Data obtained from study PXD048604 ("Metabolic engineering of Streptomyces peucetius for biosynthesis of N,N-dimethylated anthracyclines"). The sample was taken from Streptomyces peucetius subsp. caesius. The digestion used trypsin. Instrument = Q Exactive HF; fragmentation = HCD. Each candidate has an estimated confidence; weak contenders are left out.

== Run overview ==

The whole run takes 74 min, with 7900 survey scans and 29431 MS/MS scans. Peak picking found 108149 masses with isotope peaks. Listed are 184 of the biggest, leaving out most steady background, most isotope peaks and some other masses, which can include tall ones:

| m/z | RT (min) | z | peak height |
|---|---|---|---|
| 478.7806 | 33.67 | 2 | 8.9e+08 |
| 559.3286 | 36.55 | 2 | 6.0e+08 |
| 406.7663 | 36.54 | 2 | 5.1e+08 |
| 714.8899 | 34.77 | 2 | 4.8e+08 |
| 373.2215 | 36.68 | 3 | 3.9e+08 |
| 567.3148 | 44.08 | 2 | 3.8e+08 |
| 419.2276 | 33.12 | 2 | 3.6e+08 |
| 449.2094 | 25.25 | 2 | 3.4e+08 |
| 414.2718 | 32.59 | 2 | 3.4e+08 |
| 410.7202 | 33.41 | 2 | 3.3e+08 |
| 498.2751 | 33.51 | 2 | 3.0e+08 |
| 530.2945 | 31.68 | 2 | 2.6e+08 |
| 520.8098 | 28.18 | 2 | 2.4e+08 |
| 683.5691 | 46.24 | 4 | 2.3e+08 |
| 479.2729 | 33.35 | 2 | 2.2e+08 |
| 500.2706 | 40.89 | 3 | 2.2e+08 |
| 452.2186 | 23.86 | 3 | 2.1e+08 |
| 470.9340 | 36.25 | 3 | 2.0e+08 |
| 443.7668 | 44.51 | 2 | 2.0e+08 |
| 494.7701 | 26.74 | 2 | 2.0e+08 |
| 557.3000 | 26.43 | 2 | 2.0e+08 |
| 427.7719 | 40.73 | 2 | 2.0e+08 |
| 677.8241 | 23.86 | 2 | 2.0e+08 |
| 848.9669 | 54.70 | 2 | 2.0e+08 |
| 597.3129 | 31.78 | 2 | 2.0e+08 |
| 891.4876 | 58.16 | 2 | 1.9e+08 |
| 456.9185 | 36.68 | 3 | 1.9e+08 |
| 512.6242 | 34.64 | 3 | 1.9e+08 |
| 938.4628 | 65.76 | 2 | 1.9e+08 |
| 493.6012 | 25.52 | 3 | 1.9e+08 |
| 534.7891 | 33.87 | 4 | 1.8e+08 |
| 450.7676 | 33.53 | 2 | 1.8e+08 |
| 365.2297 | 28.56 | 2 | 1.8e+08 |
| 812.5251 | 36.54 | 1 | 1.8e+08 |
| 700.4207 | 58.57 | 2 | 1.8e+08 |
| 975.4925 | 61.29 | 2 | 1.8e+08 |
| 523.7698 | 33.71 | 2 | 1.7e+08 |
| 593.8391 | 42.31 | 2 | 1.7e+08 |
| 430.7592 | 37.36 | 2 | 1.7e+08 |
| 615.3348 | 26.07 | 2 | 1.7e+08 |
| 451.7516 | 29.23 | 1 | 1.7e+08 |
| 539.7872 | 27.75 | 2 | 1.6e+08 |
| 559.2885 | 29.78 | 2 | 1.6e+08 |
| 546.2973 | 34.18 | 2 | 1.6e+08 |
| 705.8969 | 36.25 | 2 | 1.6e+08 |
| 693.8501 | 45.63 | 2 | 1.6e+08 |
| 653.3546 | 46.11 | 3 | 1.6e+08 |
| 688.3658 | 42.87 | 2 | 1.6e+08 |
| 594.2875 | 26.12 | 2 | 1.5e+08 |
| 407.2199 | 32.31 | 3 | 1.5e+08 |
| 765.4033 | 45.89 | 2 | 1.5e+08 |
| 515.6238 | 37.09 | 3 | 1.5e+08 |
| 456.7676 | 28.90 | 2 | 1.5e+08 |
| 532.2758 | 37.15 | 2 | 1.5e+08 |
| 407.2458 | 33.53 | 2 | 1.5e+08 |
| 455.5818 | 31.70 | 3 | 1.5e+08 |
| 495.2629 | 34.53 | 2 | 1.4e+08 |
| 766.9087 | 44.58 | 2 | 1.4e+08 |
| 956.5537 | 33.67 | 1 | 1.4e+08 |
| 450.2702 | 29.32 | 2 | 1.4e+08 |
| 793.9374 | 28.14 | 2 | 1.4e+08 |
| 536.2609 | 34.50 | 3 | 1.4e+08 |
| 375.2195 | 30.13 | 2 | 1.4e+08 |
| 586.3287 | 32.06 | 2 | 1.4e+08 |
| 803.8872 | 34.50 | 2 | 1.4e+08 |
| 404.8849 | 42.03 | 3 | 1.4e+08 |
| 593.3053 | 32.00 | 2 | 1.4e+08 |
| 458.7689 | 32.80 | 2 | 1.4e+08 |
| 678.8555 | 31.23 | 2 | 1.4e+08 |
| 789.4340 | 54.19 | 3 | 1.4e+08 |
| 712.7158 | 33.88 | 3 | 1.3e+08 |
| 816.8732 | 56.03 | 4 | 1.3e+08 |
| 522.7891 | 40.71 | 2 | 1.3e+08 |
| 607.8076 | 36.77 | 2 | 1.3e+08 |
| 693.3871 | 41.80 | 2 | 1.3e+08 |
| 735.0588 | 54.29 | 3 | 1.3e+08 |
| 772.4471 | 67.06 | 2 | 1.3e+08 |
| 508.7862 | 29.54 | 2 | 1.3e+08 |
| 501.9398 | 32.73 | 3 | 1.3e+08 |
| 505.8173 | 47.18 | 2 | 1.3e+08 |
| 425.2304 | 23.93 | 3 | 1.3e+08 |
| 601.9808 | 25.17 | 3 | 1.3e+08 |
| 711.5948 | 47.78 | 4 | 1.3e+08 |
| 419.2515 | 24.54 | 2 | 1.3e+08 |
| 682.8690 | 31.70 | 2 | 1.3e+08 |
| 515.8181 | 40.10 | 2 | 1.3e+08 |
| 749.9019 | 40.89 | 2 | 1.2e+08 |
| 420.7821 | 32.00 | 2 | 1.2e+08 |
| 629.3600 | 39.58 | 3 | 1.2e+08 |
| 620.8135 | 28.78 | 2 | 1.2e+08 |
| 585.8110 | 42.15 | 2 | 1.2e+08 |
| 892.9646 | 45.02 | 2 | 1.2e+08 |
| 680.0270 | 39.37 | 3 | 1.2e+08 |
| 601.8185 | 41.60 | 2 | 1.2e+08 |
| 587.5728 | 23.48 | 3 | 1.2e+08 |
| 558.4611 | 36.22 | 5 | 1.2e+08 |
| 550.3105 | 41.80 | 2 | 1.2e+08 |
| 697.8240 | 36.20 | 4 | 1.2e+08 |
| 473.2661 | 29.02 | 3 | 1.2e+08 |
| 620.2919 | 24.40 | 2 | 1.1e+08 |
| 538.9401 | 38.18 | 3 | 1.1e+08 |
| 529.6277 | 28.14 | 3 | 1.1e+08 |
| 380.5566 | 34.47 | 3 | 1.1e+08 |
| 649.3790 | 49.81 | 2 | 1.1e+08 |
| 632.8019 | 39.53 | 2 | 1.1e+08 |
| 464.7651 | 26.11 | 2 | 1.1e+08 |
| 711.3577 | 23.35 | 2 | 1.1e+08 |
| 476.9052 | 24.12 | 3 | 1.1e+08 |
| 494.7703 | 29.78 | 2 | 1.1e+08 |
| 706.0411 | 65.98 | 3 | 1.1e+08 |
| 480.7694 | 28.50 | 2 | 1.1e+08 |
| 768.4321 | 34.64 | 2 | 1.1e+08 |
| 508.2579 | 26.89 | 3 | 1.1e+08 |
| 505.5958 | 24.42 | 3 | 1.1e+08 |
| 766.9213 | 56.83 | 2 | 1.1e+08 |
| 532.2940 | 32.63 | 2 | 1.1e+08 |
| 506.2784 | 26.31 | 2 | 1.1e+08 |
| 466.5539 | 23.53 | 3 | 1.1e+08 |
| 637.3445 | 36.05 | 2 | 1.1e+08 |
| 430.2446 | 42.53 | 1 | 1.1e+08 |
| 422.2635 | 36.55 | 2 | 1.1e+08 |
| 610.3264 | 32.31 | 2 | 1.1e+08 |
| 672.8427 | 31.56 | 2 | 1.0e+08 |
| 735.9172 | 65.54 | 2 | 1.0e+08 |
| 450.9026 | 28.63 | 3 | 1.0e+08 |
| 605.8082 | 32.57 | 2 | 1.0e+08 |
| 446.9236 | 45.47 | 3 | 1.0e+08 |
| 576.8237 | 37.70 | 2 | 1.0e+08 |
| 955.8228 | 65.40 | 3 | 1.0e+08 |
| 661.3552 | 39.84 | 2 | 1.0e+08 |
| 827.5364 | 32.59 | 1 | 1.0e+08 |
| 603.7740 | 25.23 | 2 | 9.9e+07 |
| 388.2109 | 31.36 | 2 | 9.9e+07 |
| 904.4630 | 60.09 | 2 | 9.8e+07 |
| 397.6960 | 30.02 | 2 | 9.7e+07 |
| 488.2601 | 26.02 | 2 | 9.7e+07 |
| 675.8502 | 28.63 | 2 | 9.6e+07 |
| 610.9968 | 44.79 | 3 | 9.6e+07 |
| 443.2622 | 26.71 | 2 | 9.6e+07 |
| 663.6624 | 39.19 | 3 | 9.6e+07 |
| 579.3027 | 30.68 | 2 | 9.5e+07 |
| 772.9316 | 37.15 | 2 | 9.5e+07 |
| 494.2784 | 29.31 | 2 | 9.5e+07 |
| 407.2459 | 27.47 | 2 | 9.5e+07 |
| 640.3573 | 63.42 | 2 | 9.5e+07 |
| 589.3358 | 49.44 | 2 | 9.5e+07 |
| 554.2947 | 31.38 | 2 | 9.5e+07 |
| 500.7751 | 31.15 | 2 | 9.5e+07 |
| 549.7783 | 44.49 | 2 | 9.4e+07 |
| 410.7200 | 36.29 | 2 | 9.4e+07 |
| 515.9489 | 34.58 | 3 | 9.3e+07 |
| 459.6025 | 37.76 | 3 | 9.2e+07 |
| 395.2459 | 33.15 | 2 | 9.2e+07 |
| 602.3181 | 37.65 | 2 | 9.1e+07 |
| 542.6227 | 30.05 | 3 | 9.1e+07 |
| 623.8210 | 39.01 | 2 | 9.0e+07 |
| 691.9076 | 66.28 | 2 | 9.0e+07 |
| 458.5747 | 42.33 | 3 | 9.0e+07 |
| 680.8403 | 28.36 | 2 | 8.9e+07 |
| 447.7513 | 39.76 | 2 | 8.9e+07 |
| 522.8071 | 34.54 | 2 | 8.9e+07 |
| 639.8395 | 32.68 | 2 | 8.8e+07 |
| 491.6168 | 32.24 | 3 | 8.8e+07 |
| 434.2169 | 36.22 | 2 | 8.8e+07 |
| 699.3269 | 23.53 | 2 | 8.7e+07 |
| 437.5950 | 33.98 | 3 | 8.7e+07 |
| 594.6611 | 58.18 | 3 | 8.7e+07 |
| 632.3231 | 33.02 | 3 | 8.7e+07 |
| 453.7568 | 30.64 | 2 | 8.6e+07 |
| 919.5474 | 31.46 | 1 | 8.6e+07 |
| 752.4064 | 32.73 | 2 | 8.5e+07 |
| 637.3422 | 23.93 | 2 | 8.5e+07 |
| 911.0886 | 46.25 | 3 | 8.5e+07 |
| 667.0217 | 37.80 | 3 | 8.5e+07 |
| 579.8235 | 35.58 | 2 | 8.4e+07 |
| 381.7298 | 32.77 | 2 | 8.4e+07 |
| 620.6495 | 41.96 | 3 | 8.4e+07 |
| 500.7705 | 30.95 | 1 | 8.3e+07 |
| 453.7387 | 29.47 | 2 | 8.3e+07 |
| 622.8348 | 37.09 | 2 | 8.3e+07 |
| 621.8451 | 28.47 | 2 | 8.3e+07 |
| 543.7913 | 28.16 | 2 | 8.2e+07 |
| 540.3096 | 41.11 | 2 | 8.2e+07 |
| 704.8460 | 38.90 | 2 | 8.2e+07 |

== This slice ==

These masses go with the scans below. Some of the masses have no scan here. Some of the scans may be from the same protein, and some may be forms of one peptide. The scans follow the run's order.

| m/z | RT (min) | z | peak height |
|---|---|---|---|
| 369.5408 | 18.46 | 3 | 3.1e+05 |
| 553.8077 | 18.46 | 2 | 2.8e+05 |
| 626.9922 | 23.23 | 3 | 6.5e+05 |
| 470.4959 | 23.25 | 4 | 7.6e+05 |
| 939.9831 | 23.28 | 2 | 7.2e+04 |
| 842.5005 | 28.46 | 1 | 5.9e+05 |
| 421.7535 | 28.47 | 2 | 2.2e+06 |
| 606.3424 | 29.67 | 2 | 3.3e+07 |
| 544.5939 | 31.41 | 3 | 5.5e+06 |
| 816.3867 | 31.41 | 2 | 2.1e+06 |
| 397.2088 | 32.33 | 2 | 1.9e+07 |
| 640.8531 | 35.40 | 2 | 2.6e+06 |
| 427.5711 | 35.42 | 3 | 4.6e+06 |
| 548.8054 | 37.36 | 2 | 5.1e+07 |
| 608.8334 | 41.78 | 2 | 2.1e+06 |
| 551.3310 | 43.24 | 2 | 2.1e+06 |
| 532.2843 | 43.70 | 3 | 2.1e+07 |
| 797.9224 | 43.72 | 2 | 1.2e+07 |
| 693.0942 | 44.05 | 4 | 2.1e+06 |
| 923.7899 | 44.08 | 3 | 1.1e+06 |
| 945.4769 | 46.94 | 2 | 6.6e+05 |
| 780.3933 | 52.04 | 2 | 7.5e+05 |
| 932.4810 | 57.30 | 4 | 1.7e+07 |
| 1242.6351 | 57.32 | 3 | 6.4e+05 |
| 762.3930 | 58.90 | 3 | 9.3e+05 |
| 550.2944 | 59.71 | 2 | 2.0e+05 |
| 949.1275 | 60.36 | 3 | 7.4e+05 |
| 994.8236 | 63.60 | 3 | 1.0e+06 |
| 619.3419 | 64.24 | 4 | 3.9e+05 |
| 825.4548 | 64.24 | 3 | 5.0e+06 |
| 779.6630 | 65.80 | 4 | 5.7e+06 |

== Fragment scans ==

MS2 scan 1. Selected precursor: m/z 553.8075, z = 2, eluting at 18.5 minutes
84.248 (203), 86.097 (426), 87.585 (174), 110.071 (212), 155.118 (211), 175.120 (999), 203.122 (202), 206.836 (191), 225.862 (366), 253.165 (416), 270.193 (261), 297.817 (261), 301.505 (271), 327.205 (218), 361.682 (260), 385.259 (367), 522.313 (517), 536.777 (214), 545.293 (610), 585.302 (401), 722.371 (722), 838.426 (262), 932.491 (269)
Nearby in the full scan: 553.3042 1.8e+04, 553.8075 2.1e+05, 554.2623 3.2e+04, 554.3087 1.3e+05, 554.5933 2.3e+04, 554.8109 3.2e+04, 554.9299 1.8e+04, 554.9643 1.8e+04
Sequence: IRDAEHPLR (95%)
Explained peaks: y1 at 175.120, b6 at 722.371, p-NH3 2+ at 545.293, y4 at 522.313, imm(L/I) at 86.097, b2-NH3 at 253.165, b5 at 585.302, y3 at 385.259, b8 at 932.491, b2 at 270.193, b6 2+ at 361.682, imm(H) at 110.071

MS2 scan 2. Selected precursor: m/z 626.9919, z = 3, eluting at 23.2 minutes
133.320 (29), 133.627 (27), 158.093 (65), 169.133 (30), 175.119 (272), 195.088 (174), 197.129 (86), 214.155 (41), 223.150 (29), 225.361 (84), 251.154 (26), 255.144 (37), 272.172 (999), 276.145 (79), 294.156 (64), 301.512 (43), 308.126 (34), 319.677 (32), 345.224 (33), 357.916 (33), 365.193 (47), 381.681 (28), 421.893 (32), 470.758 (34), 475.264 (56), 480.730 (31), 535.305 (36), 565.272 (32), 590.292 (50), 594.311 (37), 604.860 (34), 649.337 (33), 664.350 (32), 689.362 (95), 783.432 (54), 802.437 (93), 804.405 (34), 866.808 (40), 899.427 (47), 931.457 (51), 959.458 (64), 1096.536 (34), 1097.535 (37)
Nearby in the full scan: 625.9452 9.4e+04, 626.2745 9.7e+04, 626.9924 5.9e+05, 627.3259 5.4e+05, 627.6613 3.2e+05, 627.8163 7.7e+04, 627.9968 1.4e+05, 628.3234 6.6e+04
Sequence: HGVAVAETGHHPVVTDPR (99%)
Explained peaks: y2 at 272.172, y1 at 175.119, b2 at 195.088, internal PV at 197.129, b3-H2O at 276.145, y1-NH3 at 158.093, b3 at 294.156, b10 at 959.458, y7 at 783.432, b4 at 365.193, y10-NH3 at 1097.535, y2-NH3 at 255.144, b6 at 535.305, b16 2+ at 804.405, b11 at 1096.536, b7 at 664.350, internal PV-CO at 169.133

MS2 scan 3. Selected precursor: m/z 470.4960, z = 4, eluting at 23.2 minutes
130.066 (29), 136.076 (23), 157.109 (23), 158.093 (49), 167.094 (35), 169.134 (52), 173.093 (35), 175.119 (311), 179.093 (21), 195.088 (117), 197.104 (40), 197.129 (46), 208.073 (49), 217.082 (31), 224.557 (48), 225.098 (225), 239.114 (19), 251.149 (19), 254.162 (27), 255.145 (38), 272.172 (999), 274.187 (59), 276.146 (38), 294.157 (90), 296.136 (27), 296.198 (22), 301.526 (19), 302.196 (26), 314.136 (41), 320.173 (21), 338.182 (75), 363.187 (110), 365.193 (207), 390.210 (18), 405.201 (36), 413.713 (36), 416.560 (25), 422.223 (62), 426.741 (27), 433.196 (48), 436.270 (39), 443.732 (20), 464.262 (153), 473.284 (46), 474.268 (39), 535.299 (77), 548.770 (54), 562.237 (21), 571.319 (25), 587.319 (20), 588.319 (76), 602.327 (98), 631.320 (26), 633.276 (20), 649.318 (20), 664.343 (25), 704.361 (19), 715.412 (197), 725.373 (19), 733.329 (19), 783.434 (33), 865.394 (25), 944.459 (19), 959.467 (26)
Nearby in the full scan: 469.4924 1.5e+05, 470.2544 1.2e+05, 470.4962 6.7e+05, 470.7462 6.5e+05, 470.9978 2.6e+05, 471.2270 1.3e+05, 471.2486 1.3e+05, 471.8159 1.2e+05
The same neutral mass as scan 2, at another charge and at about the same time. Shared peaks include scan 2's b3, b4, b6, b7, b10, y1, y2 and y7.
Sequence: HGVAVAETGHHPVVTDPR (99%)
Explained peaks: y2 at 272.172, y1 at 175.119, b4 at 365.193, b5 at 464.262, b2 at 195.088, b3 at 294.157, b6 at 535.299, b11 2+ at 548.770, internal PV-CO at 169.134, y1-NH3 at 158.093, internal TGHH at 433.196, internal PV at 197.129, internal TDP at 314.136, a5 at 436.270, y2-NH3 at 255.145, b3-H2O at 276.146, a2 at 167.094, y7 at 783.434, internal TD at 217.082, y2-H2O at 254.162, internal TGH at 296.136, b10 at 959.467, b7 at 664.343, y1-H2O at 157.109, internal PVV at 296.198, y5 at 587.319

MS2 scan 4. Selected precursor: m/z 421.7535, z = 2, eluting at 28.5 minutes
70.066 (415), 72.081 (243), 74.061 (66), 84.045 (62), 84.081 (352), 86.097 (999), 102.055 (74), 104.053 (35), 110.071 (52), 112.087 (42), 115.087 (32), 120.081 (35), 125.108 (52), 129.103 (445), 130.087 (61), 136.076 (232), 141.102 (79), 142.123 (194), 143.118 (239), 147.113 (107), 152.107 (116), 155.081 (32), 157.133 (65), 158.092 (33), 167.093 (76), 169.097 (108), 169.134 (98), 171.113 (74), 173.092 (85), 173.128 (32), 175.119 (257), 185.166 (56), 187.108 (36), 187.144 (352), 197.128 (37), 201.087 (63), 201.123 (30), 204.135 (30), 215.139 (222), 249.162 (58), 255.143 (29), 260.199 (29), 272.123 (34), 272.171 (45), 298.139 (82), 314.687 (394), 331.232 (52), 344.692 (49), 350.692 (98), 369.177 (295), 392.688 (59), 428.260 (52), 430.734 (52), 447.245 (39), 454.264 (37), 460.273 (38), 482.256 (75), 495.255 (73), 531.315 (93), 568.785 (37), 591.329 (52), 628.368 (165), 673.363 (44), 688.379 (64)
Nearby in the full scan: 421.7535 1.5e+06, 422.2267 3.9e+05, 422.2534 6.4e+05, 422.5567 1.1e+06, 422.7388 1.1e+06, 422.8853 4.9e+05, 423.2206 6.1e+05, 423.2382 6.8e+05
Sequence: LTPAEAIK (99%)
Explained peaks: imm(L/I) at 86.097, y1-H2O at 129.103, imm(P) at 70.066, y6 2+ at 314.687, a2 at 187.144, imm(K-NH3) at 84.081, internal PAEA at 369.177, b2 at 215.139, y6 at 628.368, y1 at 147.113, y5 at 531.315, internal PAE at 298.139, imm(E) at 102.055, imm(T) at 74.061, imm(E-H2O) at 84.045, y1-NH3 at 130.087, y3 at 331.232, y4 at 460.273, b2-H2O at 197.128, internal AEA at 272.123, y2 at 260.199

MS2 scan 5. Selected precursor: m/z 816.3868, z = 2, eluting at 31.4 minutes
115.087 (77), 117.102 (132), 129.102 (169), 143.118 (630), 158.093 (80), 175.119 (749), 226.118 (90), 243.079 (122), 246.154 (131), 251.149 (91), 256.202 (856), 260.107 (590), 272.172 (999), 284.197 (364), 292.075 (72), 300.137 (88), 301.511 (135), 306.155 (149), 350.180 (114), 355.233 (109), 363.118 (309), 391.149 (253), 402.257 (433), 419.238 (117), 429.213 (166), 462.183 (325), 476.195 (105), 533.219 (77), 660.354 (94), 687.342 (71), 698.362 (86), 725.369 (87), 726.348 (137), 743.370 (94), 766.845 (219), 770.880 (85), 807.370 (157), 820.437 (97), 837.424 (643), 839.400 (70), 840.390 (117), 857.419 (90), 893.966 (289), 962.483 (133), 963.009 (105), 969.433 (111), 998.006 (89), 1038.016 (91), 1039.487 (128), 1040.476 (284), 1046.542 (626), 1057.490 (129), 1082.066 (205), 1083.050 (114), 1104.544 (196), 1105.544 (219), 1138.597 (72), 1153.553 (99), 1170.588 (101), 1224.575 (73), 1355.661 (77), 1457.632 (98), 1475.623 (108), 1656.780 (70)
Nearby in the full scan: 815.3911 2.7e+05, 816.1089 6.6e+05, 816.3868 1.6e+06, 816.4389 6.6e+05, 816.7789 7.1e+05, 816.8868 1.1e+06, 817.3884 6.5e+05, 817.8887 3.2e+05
Sequence: VC(+57.02)MAIAENPEDARR (99%)
Explained peaks: y1 at 175.119, b2 at 260.107, y3 at 402.257, b4 at 462.183, internal C(+57.02)MA at 363.118, y9-NH3 at 1040.476, b3 at 391.149, y13 2+ at 766.845, y7 2+ at 429.213, p-H2O 2+ at 807.370, y6-NH3 at 726.348, y9 at 1057.490, y9-H2O at 1039.487, y7-NH3 at 840.390, b9-NH3 at 969.433, internal C(+57.02)MAI at 476.195, y10 at 1170.588, y10-NH3 at 1153.553, b13 at 1457.632, y6 at 743.370, y7 at 857.419, y6-H2O at 725.369, y1-NH3 at 158.093, y12-NH3 at 1355.661, y11-NH3 at 1224.575, y7-H2O at 839.400

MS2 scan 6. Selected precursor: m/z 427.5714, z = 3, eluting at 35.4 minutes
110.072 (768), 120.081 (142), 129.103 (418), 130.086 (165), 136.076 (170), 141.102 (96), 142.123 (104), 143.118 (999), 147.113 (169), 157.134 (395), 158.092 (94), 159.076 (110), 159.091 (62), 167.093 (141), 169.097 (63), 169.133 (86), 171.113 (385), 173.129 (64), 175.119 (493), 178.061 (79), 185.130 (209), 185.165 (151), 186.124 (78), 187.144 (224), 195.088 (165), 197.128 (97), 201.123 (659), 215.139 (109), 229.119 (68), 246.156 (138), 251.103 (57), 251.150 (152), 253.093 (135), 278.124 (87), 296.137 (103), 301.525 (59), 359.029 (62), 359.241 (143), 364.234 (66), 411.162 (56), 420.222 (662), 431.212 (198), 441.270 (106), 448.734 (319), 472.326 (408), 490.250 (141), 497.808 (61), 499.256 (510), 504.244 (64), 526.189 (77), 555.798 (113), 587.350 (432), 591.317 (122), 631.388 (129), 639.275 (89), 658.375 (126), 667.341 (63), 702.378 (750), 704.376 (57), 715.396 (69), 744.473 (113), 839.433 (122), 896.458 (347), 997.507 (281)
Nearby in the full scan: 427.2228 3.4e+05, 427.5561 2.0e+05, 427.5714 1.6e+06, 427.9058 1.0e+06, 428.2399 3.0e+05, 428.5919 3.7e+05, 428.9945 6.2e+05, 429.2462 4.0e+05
Sequence: VALTGHDDILAR (99%)
Explained peaks: a2 at 143.118, imm(H) at 110.072, y6 at 702.378, y7 2+ at 420.222, internal DI-CO at 201.123, y9 2+ at 499.256, y1 at 175.119, y5 at 587.350, y4 at 472.326, internal AL-CO at 157.134, b2 at 171.113, y8 at 896.458, y8 2+ at 448.734, y9 at 997.507, internal LT-CO at 187.144, internal AL at 185.130, internal GH at 195.088, y3 at 359.241, y9-H2O 2+ at 490.250, internal GH-CO at 167.093, y2 at 246.156, internal HD at 253.093, y7 at 839.433, y11 2+ at 591.317, y10 2+ at 555.798, internal TG at 159.076, internal LT at 215.139, internal TGH at 296.137, internal LT-H2O at 197.128, y1-NH3 at 158.092, internal TGH-H2O at 278.124, internal DI at 229.119, internal TGHD at 411.162

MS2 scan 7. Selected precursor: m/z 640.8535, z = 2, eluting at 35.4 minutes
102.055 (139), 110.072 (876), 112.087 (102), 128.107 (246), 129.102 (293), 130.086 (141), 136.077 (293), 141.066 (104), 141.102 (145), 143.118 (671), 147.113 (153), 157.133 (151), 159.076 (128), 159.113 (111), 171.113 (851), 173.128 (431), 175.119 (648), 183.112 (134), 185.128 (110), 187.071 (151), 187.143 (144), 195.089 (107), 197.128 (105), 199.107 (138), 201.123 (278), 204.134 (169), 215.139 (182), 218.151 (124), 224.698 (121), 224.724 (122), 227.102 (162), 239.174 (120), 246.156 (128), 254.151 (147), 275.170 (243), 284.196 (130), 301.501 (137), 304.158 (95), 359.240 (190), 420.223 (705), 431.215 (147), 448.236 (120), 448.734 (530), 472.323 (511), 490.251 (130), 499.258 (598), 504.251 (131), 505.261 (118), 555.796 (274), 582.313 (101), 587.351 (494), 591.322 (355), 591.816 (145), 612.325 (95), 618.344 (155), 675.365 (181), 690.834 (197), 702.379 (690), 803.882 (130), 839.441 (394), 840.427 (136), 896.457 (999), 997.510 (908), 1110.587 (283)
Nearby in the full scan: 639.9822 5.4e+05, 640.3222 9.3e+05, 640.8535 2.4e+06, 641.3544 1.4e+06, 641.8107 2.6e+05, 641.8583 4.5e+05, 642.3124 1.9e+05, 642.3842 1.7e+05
Same neutral mass as scan 6, at another charge and at about the same time. The peaks in common include that scan's y7, y7 2+, y8, y8 2+, y9, y9 2+, y10 2+ and y11 2+.
Sequence: VALTGHDDILAR (99%)
Explained peaks: y8 at 896.457, y9 at 997.510, imm(H) at 110.072, b2 at 171.113, y7 2+ at 420.223, y6 at 702.379, a2 at 143.118, y1 at 175.119, y9 2+ at 499.258, y8 2+ at 448.734, y4 at 472.323, y5 at 587.351, y7 at 839.441, y11 2+ at 591.322, y10 at 1110.587, y10 2+ at 555.796, y3 at 359.240, internal LT at 215.139, internal AL-CO at 157.133, internal LT-CO at 187.143, y9-H2O 2+ at 490.251, b3 at 284.196, internal TG at 159.076, y2 at 246.156, internal AL at 185.128, internal GH at 195.089, internal LT-H2O at 197.128, internal TG-H2O at 141.066, imm(R-NH3) at 112.087, y11-H2O 2+ at 582.313

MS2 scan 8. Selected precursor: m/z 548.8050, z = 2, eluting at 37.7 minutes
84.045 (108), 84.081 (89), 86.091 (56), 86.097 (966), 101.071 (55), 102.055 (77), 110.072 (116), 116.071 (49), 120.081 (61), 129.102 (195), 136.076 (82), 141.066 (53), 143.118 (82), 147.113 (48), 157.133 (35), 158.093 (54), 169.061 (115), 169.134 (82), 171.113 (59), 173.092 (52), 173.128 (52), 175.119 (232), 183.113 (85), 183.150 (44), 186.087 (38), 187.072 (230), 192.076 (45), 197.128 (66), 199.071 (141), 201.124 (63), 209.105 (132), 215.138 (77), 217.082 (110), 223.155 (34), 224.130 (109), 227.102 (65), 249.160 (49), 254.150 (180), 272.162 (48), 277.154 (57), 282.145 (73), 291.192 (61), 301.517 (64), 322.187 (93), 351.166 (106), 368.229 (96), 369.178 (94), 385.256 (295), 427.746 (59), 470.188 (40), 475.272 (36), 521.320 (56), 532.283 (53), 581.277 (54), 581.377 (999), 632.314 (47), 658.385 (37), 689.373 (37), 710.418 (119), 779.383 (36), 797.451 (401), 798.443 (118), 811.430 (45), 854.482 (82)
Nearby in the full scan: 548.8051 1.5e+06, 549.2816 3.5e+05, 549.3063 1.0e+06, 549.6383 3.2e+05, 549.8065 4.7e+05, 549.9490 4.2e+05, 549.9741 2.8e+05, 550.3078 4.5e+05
Sequence: no peptide assigned

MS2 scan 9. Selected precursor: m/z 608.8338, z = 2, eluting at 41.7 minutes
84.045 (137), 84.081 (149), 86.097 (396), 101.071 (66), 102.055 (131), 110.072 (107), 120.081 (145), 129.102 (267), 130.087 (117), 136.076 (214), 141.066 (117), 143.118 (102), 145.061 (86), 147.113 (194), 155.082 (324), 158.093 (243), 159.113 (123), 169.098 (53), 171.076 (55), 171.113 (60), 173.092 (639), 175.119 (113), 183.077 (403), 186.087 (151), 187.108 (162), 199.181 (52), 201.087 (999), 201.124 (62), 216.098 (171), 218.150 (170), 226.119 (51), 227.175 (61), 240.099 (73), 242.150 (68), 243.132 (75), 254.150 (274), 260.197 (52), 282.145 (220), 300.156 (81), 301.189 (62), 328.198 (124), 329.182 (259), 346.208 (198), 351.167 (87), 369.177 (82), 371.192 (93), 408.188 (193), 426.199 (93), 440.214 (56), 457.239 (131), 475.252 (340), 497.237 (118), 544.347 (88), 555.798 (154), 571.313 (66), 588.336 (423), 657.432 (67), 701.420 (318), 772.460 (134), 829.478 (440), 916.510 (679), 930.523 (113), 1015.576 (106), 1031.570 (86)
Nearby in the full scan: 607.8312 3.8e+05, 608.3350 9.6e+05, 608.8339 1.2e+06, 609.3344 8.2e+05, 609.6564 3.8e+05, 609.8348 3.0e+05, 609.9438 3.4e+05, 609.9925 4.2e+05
Sequence: NATGSEIGNILK (90%)
Explained peaks: imm(L/I) at 86.097, y1-H2O at 129.102, a2 at 158.093, y1 at 147.113, b2 at 186.087, imm(K-NH3) at 84.081, imm(E-H2O) at 84.045, imm(E) at 102.055, y1-NH3 at 130.087, y9 at 930.523, y5 at 544.347, y10 at 1031.570, y6 at 657.432, y2 at 260.197

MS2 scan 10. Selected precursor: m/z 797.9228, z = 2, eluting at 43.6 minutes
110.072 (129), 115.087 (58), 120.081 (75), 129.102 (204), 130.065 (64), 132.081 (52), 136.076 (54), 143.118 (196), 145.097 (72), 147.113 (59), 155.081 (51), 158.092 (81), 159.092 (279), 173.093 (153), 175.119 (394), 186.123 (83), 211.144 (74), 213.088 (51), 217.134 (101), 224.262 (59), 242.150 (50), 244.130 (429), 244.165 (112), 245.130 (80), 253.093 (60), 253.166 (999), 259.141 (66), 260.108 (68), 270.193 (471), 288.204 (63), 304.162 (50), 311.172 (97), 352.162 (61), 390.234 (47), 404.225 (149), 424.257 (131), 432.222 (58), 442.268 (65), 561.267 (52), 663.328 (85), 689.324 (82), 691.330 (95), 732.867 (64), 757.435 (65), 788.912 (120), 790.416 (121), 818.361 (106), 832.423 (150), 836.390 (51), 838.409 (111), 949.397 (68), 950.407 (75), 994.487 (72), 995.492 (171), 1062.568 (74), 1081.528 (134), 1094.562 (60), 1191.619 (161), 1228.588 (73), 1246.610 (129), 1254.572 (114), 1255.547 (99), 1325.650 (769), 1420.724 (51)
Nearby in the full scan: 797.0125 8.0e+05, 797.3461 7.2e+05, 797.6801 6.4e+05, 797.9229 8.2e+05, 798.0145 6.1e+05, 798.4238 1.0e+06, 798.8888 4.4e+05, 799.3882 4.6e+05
Sequence: LRPFSGVFSAEQTR (99%)
Explained peaks: b2-NH3 at 253.166, y12 at 1325.650, b2 at 270.193, y1 at 175.119, b11 at 1191.619, y3 at 404.225, y10 at 1081.528, p-H2O 2+ at 788.912, y7 at 838.409, internal PF-CO at 217.134, y6 at 691.330, y12 2+ at 663.328, y1-NH3 at 158.092, internal PF at 245.130, imm(F) at 120.081, b10 at 1062.568, y11 at 1228.588, y9 at 994.487, y2-NH3 at 259.141, b7 at 757.435, y13-NH3 2+ at 732.867, b13 at 1420.724
Probably co-isolated: TAAVC(+57.02)VYPDMVATAK (2+, m/z 798.89): y1 at 147.113, b2 at 173.093, b3 at 244.130, y4 at 390.234, y8 at 832.423, y9 at 995.492, y10 at 1094.562

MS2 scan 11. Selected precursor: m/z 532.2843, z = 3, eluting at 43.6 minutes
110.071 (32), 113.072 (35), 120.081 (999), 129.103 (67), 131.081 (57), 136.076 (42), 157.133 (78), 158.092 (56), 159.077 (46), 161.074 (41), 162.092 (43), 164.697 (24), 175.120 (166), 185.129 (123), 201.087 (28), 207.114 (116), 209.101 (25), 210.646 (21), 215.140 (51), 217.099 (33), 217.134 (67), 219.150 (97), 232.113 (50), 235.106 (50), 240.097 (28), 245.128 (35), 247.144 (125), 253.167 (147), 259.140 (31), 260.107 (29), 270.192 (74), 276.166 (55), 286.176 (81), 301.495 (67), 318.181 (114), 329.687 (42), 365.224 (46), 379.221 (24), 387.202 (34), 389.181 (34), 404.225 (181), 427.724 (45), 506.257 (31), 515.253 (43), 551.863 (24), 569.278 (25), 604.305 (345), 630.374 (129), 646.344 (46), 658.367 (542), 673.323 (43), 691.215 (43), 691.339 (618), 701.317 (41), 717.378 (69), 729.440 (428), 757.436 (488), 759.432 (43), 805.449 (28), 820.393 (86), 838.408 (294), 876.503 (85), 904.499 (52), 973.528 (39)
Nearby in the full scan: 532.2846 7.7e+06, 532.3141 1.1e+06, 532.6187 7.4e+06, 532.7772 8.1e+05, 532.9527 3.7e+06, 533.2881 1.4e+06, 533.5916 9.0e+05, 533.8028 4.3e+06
Same neutral mass as scan 10, in a different charge state and at about the same time. Recurring here: scan 10's b2, b7, y1, y3, y6 and y7.
Sequence: LRPFSGVFSAEQTR (99%)
Explained peaks: imm(F) at 120.081, y6 at 691.339, b6 at 658.367, b7 at 757.436, a7 at 729.440, y5 at 604.305, y7 at 838.408, y3 at 404.225, y1 at 175.120, b2-NH3 at 253.167, a6 at 630.374, internal VF at 247.144, internal FS-CO at 207.114, internal VF-CO at 219.150, y7-H2O at 820.393, b2 at 270.192, internal PF-CO at 217.134, internal SA-CO at 131.081, y1-NH3 at 158.092, y2 at 276.166, b8 at 904.499, internal FS at 235.106, internal SA at 159.077, y6-H2O at 673.323, y4-H2O at 515.253, b6 2+ at 329.687, b9-H2O at 973.528, internal PF at 245.128, y3-NH3 at 387.202, internal PFSG at 389.181, internal FS-H2O at 217.099, y2-NH3 at 259.140, internal AE at 201.087, b7 2+ at 379.221

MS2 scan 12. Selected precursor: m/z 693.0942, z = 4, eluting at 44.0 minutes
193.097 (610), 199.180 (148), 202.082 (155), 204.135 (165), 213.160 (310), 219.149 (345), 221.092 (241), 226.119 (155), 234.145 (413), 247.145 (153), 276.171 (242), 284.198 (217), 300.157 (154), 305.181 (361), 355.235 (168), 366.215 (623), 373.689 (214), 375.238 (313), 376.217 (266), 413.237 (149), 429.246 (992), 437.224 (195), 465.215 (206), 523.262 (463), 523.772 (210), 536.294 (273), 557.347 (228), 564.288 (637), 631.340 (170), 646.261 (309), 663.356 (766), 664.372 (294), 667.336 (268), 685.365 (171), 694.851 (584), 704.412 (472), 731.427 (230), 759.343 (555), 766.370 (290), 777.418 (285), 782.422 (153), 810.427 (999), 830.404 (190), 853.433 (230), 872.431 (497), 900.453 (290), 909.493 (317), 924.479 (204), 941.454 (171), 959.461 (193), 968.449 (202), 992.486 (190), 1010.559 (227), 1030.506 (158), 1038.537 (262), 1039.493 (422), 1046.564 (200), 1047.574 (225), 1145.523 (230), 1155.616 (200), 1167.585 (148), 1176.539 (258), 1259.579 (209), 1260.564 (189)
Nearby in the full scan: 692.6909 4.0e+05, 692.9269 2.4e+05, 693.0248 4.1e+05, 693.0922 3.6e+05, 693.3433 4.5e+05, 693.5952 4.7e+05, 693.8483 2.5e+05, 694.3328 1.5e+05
Sequence: AAQGHVVFVNSGAGLNAHADWGAYAASK (99%)
Explained peaks: b8 at 810.427, b7 at 663.356, b6 at 564.288, y10 at 1039.493, y2 at 234.145, y3 at 305.181, b9 at 909.493, y15 2+ at 766.370, a6 at 536.294, y7 at 667.336, y4 at 376.217, y11 at 1176.539, y8 at 853.433, b26-H2O 2+ at 1259.579, b5 at 465.215, y9 at 968.449, a5 at 437.224, y17 2+ at 830.404, b12 at 1167.585

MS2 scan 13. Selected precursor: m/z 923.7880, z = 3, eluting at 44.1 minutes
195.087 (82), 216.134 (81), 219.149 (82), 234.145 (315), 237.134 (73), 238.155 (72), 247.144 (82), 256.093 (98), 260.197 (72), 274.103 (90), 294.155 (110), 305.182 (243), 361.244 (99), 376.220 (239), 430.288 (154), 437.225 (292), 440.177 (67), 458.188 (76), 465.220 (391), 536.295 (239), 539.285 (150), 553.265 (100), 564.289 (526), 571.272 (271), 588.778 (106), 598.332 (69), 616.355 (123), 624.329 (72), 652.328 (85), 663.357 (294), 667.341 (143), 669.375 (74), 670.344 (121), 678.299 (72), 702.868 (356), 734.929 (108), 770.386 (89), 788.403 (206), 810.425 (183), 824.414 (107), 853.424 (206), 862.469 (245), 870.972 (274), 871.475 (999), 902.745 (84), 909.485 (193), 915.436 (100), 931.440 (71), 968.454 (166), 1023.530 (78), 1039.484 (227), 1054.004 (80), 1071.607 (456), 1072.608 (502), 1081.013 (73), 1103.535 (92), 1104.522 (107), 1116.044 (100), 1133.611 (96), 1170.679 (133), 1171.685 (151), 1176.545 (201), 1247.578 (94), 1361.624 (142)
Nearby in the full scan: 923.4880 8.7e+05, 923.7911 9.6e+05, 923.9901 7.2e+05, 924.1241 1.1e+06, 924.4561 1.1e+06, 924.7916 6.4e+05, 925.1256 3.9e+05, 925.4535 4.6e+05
Same neutral mass as scan 12, at another charge and at about the same time. The peaks in common include scan 12's y2, y3, y4, y7, y8, y9, y10 and y11.
Sequence: AAQGHVVFVNSGAGLNAHADWGAYAASK (99%)
Explained peaks: b6 at 564.289, b5 at 465.220, y2 at 234.145, b7 at 663.357, a5 at 437.225, y3 at 305.182, y4 at 376.220, a6 at 536.295, y10 at 1039.484, b17-H2O 2+ at 788.403, y8 at 853.424, y11 at 1176.545, b8 at 810.425, y9 at 968.454, y5 at 539.285, y7 at 667.341, y13 at 1361.624, internal GHV at 294.155, y11 2+ at 588.778, b23 2+ at 1116.044, y12 at 1247.578, y22 2+ at 1103.535, internal VF-CO at 219.149, internal GH at 195.087, internal VF at 247.144, y2-H2O at 216.134, y21 2+ at 1054.004, b10 at 1023.530, internal HV at 237.134

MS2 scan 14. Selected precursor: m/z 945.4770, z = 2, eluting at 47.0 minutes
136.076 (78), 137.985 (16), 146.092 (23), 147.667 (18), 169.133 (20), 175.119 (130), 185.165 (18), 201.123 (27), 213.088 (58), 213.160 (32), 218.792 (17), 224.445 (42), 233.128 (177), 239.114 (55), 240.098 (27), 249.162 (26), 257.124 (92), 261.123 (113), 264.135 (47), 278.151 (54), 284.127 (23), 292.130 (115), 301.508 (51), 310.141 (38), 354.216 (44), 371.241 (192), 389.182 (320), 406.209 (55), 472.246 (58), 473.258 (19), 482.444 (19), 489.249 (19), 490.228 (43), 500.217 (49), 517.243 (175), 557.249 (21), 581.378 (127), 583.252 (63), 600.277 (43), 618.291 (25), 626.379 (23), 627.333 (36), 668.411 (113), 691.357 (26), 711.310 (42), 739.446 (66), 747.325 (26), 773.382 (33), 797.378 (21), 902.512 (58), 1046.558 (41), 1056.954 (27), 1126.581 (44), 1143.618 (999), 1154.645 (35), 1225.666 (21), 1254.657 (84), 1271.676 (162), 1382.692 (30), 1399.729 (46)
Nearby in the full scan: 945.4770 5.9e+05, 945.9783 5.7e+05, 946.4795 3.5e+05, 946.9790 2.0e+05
Sequence: (+42.01)-STPYQQPGSYASPIPVR (99%)
Explained peaks: y11 at 1143.618, internal PYQ at 389.182, y3 at 371.241, internal PY-CO at 233.128, internal PYQQ at 517.243, y12 at 1271.676, y1 at 175.119, y5 at 581.378, internal YQ at 292.130, y6 at 668.411, internal PY at 261.123, internal QQ at 257.124, y12-NH3 at 1254.657, imm(Y) at 136.076, y7 at 739.446, b2-H2O at 213.088, y8 at 902.512, internal YQ-CO at 264.135, y13 at 1399.729, y3-NH3 at 354.216, y11-NH3 at 1126.581, internal TPYQ at 490.228, y10 at 1046.558, b3-H2O at 310.141, y12-H2O 2+ at 627.333, b6 at 747.325

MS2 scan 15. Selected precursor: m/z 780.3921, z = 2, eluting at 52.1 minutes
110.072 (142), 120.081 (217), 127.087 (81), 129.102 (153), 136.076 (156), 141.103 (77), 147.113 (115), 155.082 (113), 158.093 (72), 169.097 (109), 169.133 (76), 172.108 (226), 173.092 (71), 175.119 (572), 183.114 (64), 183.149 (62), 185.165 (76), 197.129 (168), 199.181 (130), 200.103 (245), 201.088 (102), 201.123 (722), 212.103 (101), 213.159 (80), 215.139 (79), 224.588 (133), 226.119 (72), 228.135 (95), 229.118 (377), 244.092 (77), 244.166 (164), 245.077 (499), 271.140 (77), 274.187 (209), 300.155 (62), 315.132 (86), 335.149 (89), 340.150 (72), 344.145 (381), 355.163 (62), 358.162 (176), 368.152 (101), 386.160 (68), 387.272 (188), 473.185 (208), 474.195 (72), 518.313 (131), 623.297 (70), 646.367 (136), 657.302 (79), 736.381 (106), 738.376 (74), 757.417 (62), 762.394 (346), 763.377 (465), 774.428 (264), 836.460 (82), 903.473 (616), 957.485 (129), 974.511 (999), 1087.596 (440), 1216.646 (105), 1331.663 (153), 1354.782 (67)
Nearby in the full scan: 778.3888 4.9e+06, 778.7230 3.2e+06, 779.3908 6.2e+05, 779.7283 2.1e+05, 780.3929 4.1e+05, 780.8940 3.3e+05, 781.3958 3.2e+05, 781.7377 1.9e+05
Sequence: DLDELAEQQMLVR (99%)
From: DeoR/GlpR family DNA-binding transcription regulator (OGH68_34275, A0ABY6IG87)
Explained peaks: y8 at 974.511, a2 at 201.123, y7 at 903.473, y1 at 175.119, internal DE at 245.077, y9 at 1087.596, b3 at 344.145, b2 at 229.118, y6 at 774.428, y2 at 274.187, b4 at 473.185, y3 at 387.272, internal LDE at 358.162, y11 at 1331.663, y5 at 646.367, y4 at 518.313, y8-NH3 at 957.485, y10 at 1216.646, internal AE at 201.088, internal LV at 213.159, b6 at 657.302, internal LV-CO at 185.165, y1-NH3 at 158.093, internal LDE-H2O at 340.150, internal AE-CO at 173.092

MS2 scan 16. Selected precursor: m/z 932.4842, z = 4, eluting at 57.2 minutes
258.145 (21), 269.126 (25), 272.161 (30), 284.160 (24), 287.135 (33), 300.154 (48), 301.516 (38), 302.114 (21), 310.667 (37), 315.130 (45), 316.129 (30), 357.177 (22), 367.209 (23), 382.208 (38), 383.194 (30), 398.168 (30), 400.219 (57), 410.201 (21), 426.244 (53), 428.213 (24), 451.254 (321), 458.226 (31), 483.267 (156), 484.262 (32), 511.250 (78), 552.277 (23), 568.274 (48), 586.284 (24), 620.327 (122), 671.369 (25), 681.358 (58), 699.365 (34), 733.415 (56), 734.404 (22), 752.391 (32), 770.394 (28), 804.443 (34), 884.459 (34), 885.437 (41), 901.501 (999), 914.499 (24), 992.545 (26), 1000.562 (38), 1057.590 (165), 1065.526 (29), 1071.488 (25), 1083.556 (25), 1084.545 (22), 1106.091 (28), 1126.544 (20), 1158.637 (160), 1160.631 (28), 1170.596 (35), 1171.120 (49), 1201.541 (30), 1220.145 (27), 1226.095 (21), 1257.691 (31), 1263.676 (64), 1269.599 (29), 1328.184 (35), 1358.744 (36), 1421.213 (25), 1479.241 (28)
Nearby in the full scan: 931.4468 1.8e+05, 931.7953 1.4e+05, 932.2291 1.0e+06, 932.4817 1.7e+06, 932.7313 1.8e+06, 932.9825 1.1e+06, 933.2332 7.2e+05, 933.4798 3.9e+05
Sequence: LGEGATGLADWESVELDRPGGGTVTVTGVPAIHGPGPR isolated at M+1 (99%)
Explained peaks: y9 at 901.501, y9 2+ at 451.254, y11 at 1057.590, y12 at 1158.637, y5 at 483.267, y6 at 620.327, b6-H2O at 511.250, y26 2+ at 1263.676, b8-H2O at 681.358, a5 at 400.219, y7 at 733.415, y4 at 426.244, b3 at 300.154, b7-H2O at 568.274, internal GEGA at 315.130, b10 at 885.437, y10 at 1000.562, y6 2+ at 310.667, y14 at 1358.744, y27 2+ at 1328.184, b8 at 699.365, y9-NH3 at 884.459, y8 at 804.443, internal GATG at 287.135, b9-H2O at 752.391, y13 at 1257.691, a3 at 272.161, internal WE at 316.129, b9 at 770.394, y23 2+ at 1106.091, y25 2+ at 1220.145, y14-NH3 2+ at 671.369, y28 2+ at 1421.213, internal PGGG at 269.126, b5 at 428.213, b7 at 586.284, y7 2+ at 367.209, b4 at 357.177, b25-H2O 2+ at 1226.095, b5-H2O at 410.201, internal GTV at 258.145, internal DW at 302.114

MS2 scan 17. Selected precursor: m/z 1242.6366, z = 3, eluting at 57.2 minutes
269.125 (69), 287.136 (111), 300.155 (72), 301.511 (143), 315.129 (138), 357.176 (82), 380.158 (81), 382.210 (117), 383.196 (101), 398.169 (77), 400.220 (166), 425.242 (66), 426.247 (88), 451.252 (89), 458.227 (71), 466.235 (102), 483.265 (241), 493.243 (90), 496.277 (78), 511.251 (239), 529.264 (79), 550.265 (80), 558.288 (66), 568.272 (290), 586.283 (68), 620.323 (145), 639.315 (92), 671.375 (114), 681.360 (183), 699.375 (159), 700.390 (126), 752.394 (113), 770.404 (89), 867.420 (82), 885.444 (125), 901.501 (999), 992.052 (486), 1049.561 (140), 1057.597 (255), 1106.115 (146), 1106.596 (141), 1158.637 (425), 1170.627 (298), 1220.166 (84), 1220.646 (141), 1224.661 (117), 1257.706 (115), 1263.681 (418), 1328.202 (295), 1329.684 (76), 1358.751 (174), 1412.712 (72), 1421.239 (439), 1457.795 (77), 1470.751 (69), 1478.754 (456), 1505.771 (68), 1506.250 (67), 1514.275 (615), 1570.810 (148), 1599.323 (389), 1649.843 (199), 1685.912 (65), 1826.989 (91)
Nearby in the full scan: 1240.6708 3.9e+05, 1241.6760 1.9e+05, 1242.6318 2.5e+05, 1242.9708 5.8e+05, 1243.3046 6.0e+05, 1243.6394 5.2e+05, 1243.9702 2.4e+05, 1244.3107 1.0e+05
Sequence: LGEGATGLADWESVELDRPGGGTVTVTGVPAIHGPGPR (99%)
Explained peaks: y9 at 901.501, y30 2+ at 1514.275, y21 2+ at 992.052, y29 2+ at 1478.754, y28 2+ at 1421.239, y12 at 1158.637, y26 2+ at 1263.681, y32 2+ at 1599.323, y24 2+ at 1170.627, y27 2+ at 1328.202, b7-H2O at 568.272, y11 at 1057.597, y5 at 483.265, b6-H2O at 511.251, y33 2+ at 1649.843, b8-H2O at 681.360, y14 at 1358.751, b8 at 699.375, y31 2+ at 1570.810, y23 2+ at 1106.115, y6 at 620.323, y22 2+ at 1049.561, internal GEGA at 315.129, b10 at 885.444, y13 at 1257.706, y14-NH3 2+ at 671.375, b9-H2O at 752.394, internal GATG at 287.136, y5-NH3 at 466.235, y20 at 1826.989, b9 at 770.404, y9 2+ at 451.252, y4 at 426.247, y25 2+ at 1220.166, b10-H2O at 867.420, b4 at 357.176, b6 at 529.264, y28-NH3 2+ at 1412.712, b3 at 300.155, internal PGGG at 269.125, y30-NH3 2+ at 1505.771, b7 at 586.283, a7 at 558.288

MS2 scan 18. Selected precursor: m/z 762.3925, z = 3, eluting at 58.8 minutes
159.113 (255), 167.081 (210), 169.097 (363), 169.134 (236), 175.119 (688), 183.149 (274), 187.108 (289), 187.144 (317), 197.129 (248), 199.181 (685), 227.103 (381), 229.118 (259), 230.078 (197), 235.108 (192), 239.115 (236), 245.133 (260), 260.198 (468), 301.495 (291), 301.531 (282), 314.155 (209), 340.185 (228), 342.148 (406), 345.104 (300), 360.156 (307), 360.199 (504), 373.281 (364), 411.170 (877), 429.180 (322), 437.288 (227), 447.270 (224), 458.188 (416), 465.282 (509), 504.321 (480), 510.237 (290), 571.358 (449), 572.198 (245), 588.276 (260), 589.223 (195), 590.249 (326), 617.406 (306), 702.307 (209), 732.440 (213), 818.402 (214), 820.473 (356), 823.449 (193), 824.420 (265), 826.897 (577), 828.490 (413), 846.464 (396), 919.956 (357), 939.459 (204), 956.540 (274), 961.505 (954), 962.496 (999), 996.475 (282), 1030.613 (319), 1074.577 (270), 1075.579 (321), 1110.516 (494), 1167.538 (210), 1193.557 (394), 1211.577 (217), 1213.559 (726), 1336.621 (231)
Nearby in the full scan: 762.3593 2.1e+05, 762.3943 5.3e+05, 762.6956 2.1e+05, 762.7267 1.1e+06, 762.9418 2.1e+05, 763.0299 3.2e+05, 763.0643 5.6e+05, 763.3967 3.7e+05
Sequence: unknown

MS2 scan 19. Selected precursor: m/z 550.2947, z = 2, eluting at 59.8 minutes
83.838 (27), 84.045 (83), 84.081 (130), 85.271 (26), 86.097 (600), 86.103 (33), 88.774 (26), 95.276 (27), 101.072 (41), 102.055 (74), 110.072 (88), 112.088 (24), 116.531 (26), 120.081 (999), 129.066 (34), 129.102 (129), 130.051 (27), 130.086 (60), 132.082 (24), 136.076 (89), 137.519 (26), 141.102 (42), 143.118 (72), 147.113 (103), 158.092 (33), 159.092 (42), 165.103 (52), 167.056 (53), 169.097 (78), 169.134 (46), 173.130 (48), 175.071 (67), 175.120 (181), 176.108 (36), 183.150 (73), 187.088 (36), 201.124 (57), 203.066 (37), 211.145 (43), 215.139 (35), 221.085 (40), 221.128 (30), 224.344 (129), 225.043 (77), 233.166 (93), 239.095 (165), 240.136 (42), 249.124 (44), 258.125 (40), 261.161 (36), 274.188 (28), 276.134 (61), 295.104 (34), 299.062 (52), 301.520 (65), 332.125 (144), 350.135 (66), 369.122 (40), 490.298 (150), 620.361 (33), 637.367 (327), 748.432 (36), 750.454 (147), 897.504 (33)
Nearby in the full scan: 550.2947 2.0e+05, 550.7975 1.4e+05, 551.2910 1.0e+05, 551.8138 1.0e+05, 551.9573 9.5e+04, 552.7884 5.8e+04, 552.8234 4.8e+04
Sequence: DSFLFTLTR (99%)
From: SpoIIE family protein phosphatase (OGH68_33340, A0ABY6IJH1)
Explained peaks: imm(F) at 120.081, imm(L/I) at 86.097, y5 at 637.367, y1 at 175.120, y4 at 490.298, y6 at 750.454, b3-H2O at 332.125, internal FL-CO at 233.166, a2 at 175.071, b3 at 350.135, internal FT at 249.124, b2 at 203.066, internal FL at 261.161, internal TL at 215.139, y1-NH3 at 158.092, internal FT-CO at 221.128, imm(R-NH3) at 112.088

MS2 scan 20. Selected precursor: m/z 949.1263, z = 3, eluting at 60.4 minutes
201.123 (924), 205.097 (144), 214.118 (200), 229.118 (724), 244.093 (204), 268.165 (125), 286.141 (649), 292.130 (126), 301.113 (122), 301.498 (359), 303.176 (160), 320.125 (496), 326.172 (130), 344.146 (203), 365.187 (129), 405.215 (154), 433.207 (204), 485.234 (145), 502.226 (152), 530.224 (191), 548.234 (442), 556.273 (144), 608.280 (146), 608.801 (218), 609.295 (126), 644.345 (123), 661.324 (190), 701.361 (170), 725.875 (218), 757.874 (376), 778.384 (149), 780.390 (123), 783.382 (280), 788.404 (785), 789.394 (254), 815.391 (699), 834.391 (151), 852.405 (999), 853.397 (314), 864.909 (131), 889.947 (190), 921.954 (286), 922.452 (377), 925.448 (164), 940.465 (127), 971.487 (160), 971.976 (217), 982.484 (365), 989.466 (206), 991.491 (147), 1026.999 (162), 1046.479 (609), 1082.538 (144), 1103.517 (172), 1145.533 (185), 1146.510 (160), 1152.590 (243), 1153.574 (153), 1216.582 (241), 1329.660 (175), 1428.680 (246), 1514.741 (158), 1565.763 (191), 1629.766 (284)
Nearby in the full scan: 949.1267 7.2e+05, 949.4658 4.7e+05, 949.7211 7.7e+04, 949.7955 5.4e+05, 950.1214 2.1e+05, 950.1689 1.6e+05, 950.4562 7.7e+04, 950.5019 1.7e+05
Sequence: unknown

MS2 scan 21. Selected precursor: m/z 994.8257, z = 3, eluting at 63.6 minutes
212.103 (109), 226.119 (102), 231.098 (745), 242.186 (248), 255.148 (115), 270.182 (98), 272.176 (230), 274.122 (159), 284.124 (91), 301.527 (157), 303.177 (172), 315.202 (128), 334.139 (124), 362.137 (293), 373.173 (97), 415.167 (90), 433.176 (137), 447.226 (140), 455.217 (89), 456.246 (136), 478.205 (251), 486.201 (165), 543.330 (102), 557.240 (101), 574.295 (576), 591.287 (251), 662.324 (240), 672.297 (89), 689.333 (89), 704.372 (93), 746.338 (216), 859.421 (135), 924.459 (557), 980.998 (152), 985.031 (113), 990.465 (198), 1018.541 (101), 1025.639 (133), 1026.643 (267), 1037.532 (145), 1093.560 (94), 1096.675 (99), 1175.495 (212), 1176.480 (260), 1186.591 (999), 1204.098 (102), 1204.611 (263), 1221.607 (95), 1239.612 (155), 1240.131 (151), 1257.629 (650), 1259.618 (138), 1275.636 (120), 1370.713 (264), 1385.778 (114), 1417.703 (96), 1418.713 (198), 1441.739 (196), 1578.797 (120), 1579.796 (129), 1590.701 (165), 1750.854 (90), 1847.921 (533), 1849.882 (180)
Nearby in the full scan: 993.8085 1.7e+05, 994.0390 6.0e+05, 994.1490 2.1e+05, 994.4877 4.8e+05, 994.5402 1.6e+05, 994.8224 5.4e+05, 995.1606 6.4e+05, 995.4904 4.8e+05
Sequence: TEMAAAGFEILPGDHAIAPVMIGDAAEAGR isolated at M+1 (99%)
From: 2-amino-3-ketobutyrate coenzyme A ligase (kbl, A0ABY6IGE9)
Explained peaks: y12 at 1186.591, b2 at 231.098, y13 at 1257.629, y6 at 574.295, y19 2+ at 924.459, y19 at 1847.921, b3 at 362.137, y14 at 1370.713, internal PGDHAI at 591.287, internal PGDHA at 478.205, y8 at 746.338, y10 at 990.465, y15 at 1441.739, y3 at 303.177, b5-H2O at 486.201, internal MAA at 274.122, y25 2+ at 1239.612, y20 2+ at 980.998, y21 2+ at 1037.532, internal GFEI at 447.226, b4 at 433.176, y9 at 859.421, y16 isotope at 1579.796, a3 at 334.139, b26 2+ at 1275.636, y16 at 1578.797, y24 2+ at 1204.098, b6-H2O at 557.240, y22-NH3 2+ at 1093.560, y18 at 1750.854, b4-H2O at 415.167, y7-NH3 at 672.297, y7 at 689.333

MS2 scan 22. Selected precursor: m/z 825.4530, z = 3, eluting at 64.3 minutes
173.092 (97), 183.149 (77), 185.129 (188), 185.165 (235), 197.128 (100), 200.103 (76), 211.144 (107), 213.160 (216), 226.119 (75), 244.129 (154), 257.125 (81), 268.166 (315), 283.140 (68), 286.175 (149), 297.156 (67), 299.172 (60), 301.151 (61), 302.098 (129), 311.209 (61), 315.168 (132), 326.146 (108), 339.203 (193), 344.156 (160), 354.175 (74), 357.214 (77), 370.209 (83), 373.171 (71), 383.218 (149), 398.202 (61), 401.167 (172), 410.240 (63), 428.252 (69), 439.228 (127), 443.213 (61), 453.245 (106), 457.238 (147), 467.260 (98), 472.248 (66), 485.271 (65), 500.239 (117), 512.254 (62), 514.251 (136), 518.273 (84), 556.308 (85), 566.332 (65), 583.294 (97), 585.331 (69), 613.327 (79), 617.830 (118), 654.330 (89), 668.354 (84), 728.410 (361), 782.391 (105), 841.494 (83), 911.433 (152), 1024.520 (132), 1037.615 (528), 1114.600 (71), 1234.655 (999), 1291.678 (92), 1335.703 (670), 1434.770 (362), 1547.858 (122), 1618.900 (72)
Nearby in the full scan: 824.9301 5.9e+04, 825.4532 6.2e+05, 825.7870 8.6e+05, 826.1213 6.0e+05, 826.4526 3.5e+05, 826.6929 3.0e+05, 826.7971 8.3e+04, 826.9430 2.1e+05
Sequence: ALTAAGVSGGAALVTPLLEQAAEHAR (99%)
Explained peaks: y11 at 1234.655, y12 at 1335.703, y13 at 1434.770, b3-H2O at 268.166, b4-H2O at 339.203, b2 at 185.129, internal TAA at 244.129, y8 at 911.433, b3 at 286.175, y3 at 383.218, y9 at 1024.520, internal AGVS at 315.168, y14 at 1547.858, y11 2+ at 617.830, internal PL at 211.144, y7 at 782.391, b6-H2O at 467.260, internal TA at 173.092, y5 at 583.294, y6 at 654.330, y12 2+ at 668.354, internal GGAA at 257.125, b4 at 357.214, internal PL-CO at 183.149, internal QA at 200.103, internal TAA-H2O at 226.119, y15 at 1618.900, b5 at 428.252, b7-H2O at 566.332, b6 at 485.271, b5-H2O at 410.240, y4 at 512.254, internal TAAG at 301.151, internal AAGV at 299.172
Probably co-isolated: IVADDVPVLPLWQGK (2+, m/z 825.47): b2 at 213.160, b5 at 514.251, y4 at 518.273, y6 at 728.410, y7 at 841.494, y9 at 1037.615

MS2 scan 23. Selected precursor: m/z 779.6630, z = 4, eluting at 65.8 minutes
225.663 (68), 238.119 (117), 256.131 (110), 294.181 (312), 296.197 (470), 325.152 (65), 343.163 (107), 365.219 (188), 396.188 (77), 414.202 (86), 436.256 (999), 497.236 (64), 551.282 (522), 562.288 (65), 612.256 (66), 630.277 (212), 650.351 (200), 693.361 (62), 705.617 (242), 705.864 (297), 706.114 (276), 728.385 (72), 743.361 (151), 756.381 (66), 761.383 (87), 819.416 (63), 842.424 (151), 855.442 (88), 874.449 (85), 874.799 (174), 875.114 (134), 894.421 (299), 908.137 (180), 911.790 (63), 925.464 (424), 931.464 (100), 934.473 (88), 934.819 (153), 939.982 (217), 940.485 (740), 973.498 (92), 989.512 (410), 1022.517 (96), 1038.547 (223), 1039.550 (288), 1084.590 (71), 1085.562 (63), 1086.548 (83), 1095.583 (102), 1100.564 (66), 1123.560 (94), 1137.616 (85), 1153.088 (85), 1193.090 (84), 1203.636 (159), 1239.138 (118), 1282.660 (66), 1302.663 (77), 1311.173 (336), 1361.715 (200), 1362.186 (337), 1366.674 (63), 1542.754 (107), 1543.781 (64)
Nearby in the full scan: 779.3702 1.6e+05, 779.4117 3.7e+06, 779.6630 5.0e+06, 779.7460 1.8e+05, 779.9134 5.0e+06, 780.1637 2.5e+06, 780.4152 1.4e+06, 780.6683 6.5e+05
Sequence: VPVPTGSATDLVVEVSREVTK(+58.01)DEVNAAFK (30%); alternatively something else (70%)
Explained peaks: y4 at 436.256, y14 3+ at 551.282, b3 at 296.197, b10 at 925.464, y25 2+ at 1362.186, y2 at 294.181, y26 4+ at 705.864, y18 2+ at 1039.550, y26 4+ isotope at 706.114, b11 at 1038.547, y3 at 365.219, internal PTG-H2O at 238.119, internal PTG at 256.131, internal EVN at 343.163, y16-H2O 2+ at 931.464, y7-NH3 at 761.383, b12 at 1137.616, y24-H2O 2+ at 1302.663, internal EVN-H2O at 325.152, y18 3+ at 693.361

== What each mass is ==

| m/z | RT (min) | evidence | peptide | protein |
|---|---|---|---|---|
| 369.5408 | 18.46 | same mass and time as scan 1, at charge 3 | IRDAEHPLR | - |
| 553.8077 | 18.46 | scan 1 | IRDAEHPLR | - |
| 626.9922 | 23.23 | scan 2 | HGVAVAETGHHPVVTDPR | - |
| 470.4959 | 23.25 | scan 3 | HGVAVAETGHHPVVTDPR | - |
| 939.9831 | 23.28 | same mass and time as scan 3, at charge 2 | HGVAVAETGHHPVVTDPR | - |
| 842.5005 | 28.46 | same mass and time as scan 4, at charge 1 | LTPAEAIK | - |
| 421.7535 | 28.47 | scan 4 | LTPAEAIK | - |
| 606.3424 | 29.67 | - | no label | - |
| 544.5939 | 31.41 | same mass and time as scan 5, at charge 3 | VC(+57.02)MAIAENPEDARR | - |
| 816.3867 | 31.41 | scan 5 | VC(+57.02)MAIAENPEDARR | - |
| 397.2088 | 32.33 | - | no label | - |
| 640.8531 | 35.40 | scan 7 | VALTGHDDILAR | - |
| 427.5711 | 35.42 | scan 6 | VALTGHDDILAR | - |
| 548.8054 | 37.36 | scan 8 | no label | - |
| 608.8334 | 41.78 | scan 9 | NATGSEIGNILK | - |
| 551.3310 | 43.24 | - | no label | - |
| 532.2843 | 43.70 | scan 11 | LRPFSGVFSAEQTR | - |
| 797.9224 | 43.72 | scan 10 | LRPFSGVFSAEQTR | - |
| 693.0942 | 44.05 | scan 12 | AAQGHVVFVNSGAGLNAHADWGAYAASK | - |
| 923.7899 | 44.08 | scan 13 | AAQGHVVFVNSGAGLNAHADWGAYAASK | - |
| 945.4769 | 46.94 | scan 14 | (+42.01)-STPYQQPGSYASPIPVR | - |
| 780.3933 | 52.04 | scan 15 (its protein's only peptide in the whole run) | DLDELAEQQMLVR | DeoR/GlpR family DNA-binding transcription regulator (A0ABY6IG87) (rests on one peptide) |
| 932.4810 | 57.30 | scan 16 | LGEGATGLADWESVELDRPGGGTVTVTGVPAIHGPGPR isolated at M+1 | - |
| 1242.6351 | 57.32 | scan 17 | LGEGATGLADWESVELDRPGGGTVTVTGVPAIHGPGPR | - |
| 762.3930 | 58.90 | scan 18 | no label | - |
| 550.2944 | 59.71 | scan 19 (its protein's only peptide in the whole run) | DSFLFTLTR | SpoIIE family protein phosphatase (A0ABY6IJH1) (rests on one peptide) |
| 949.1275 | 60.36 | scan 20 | no label | - |
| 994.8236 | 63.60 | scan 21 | TEMAAAGFEILPGDHAIAPVMIGDAAEAGR isolated at M+1 | kbl |
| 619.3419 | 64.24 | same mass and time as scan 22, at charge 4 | ALTAAGVSGGAALVTPLLEQAAEHAR | - |
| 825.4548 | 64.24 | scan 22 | ALTAAGVSGGAALVTPLLEQAAEHAR | - |
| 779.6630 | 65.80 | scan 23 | VPVPTGSATDLVVEVSREVTK(+58.01)DEVNAAFK (only a guess) | - |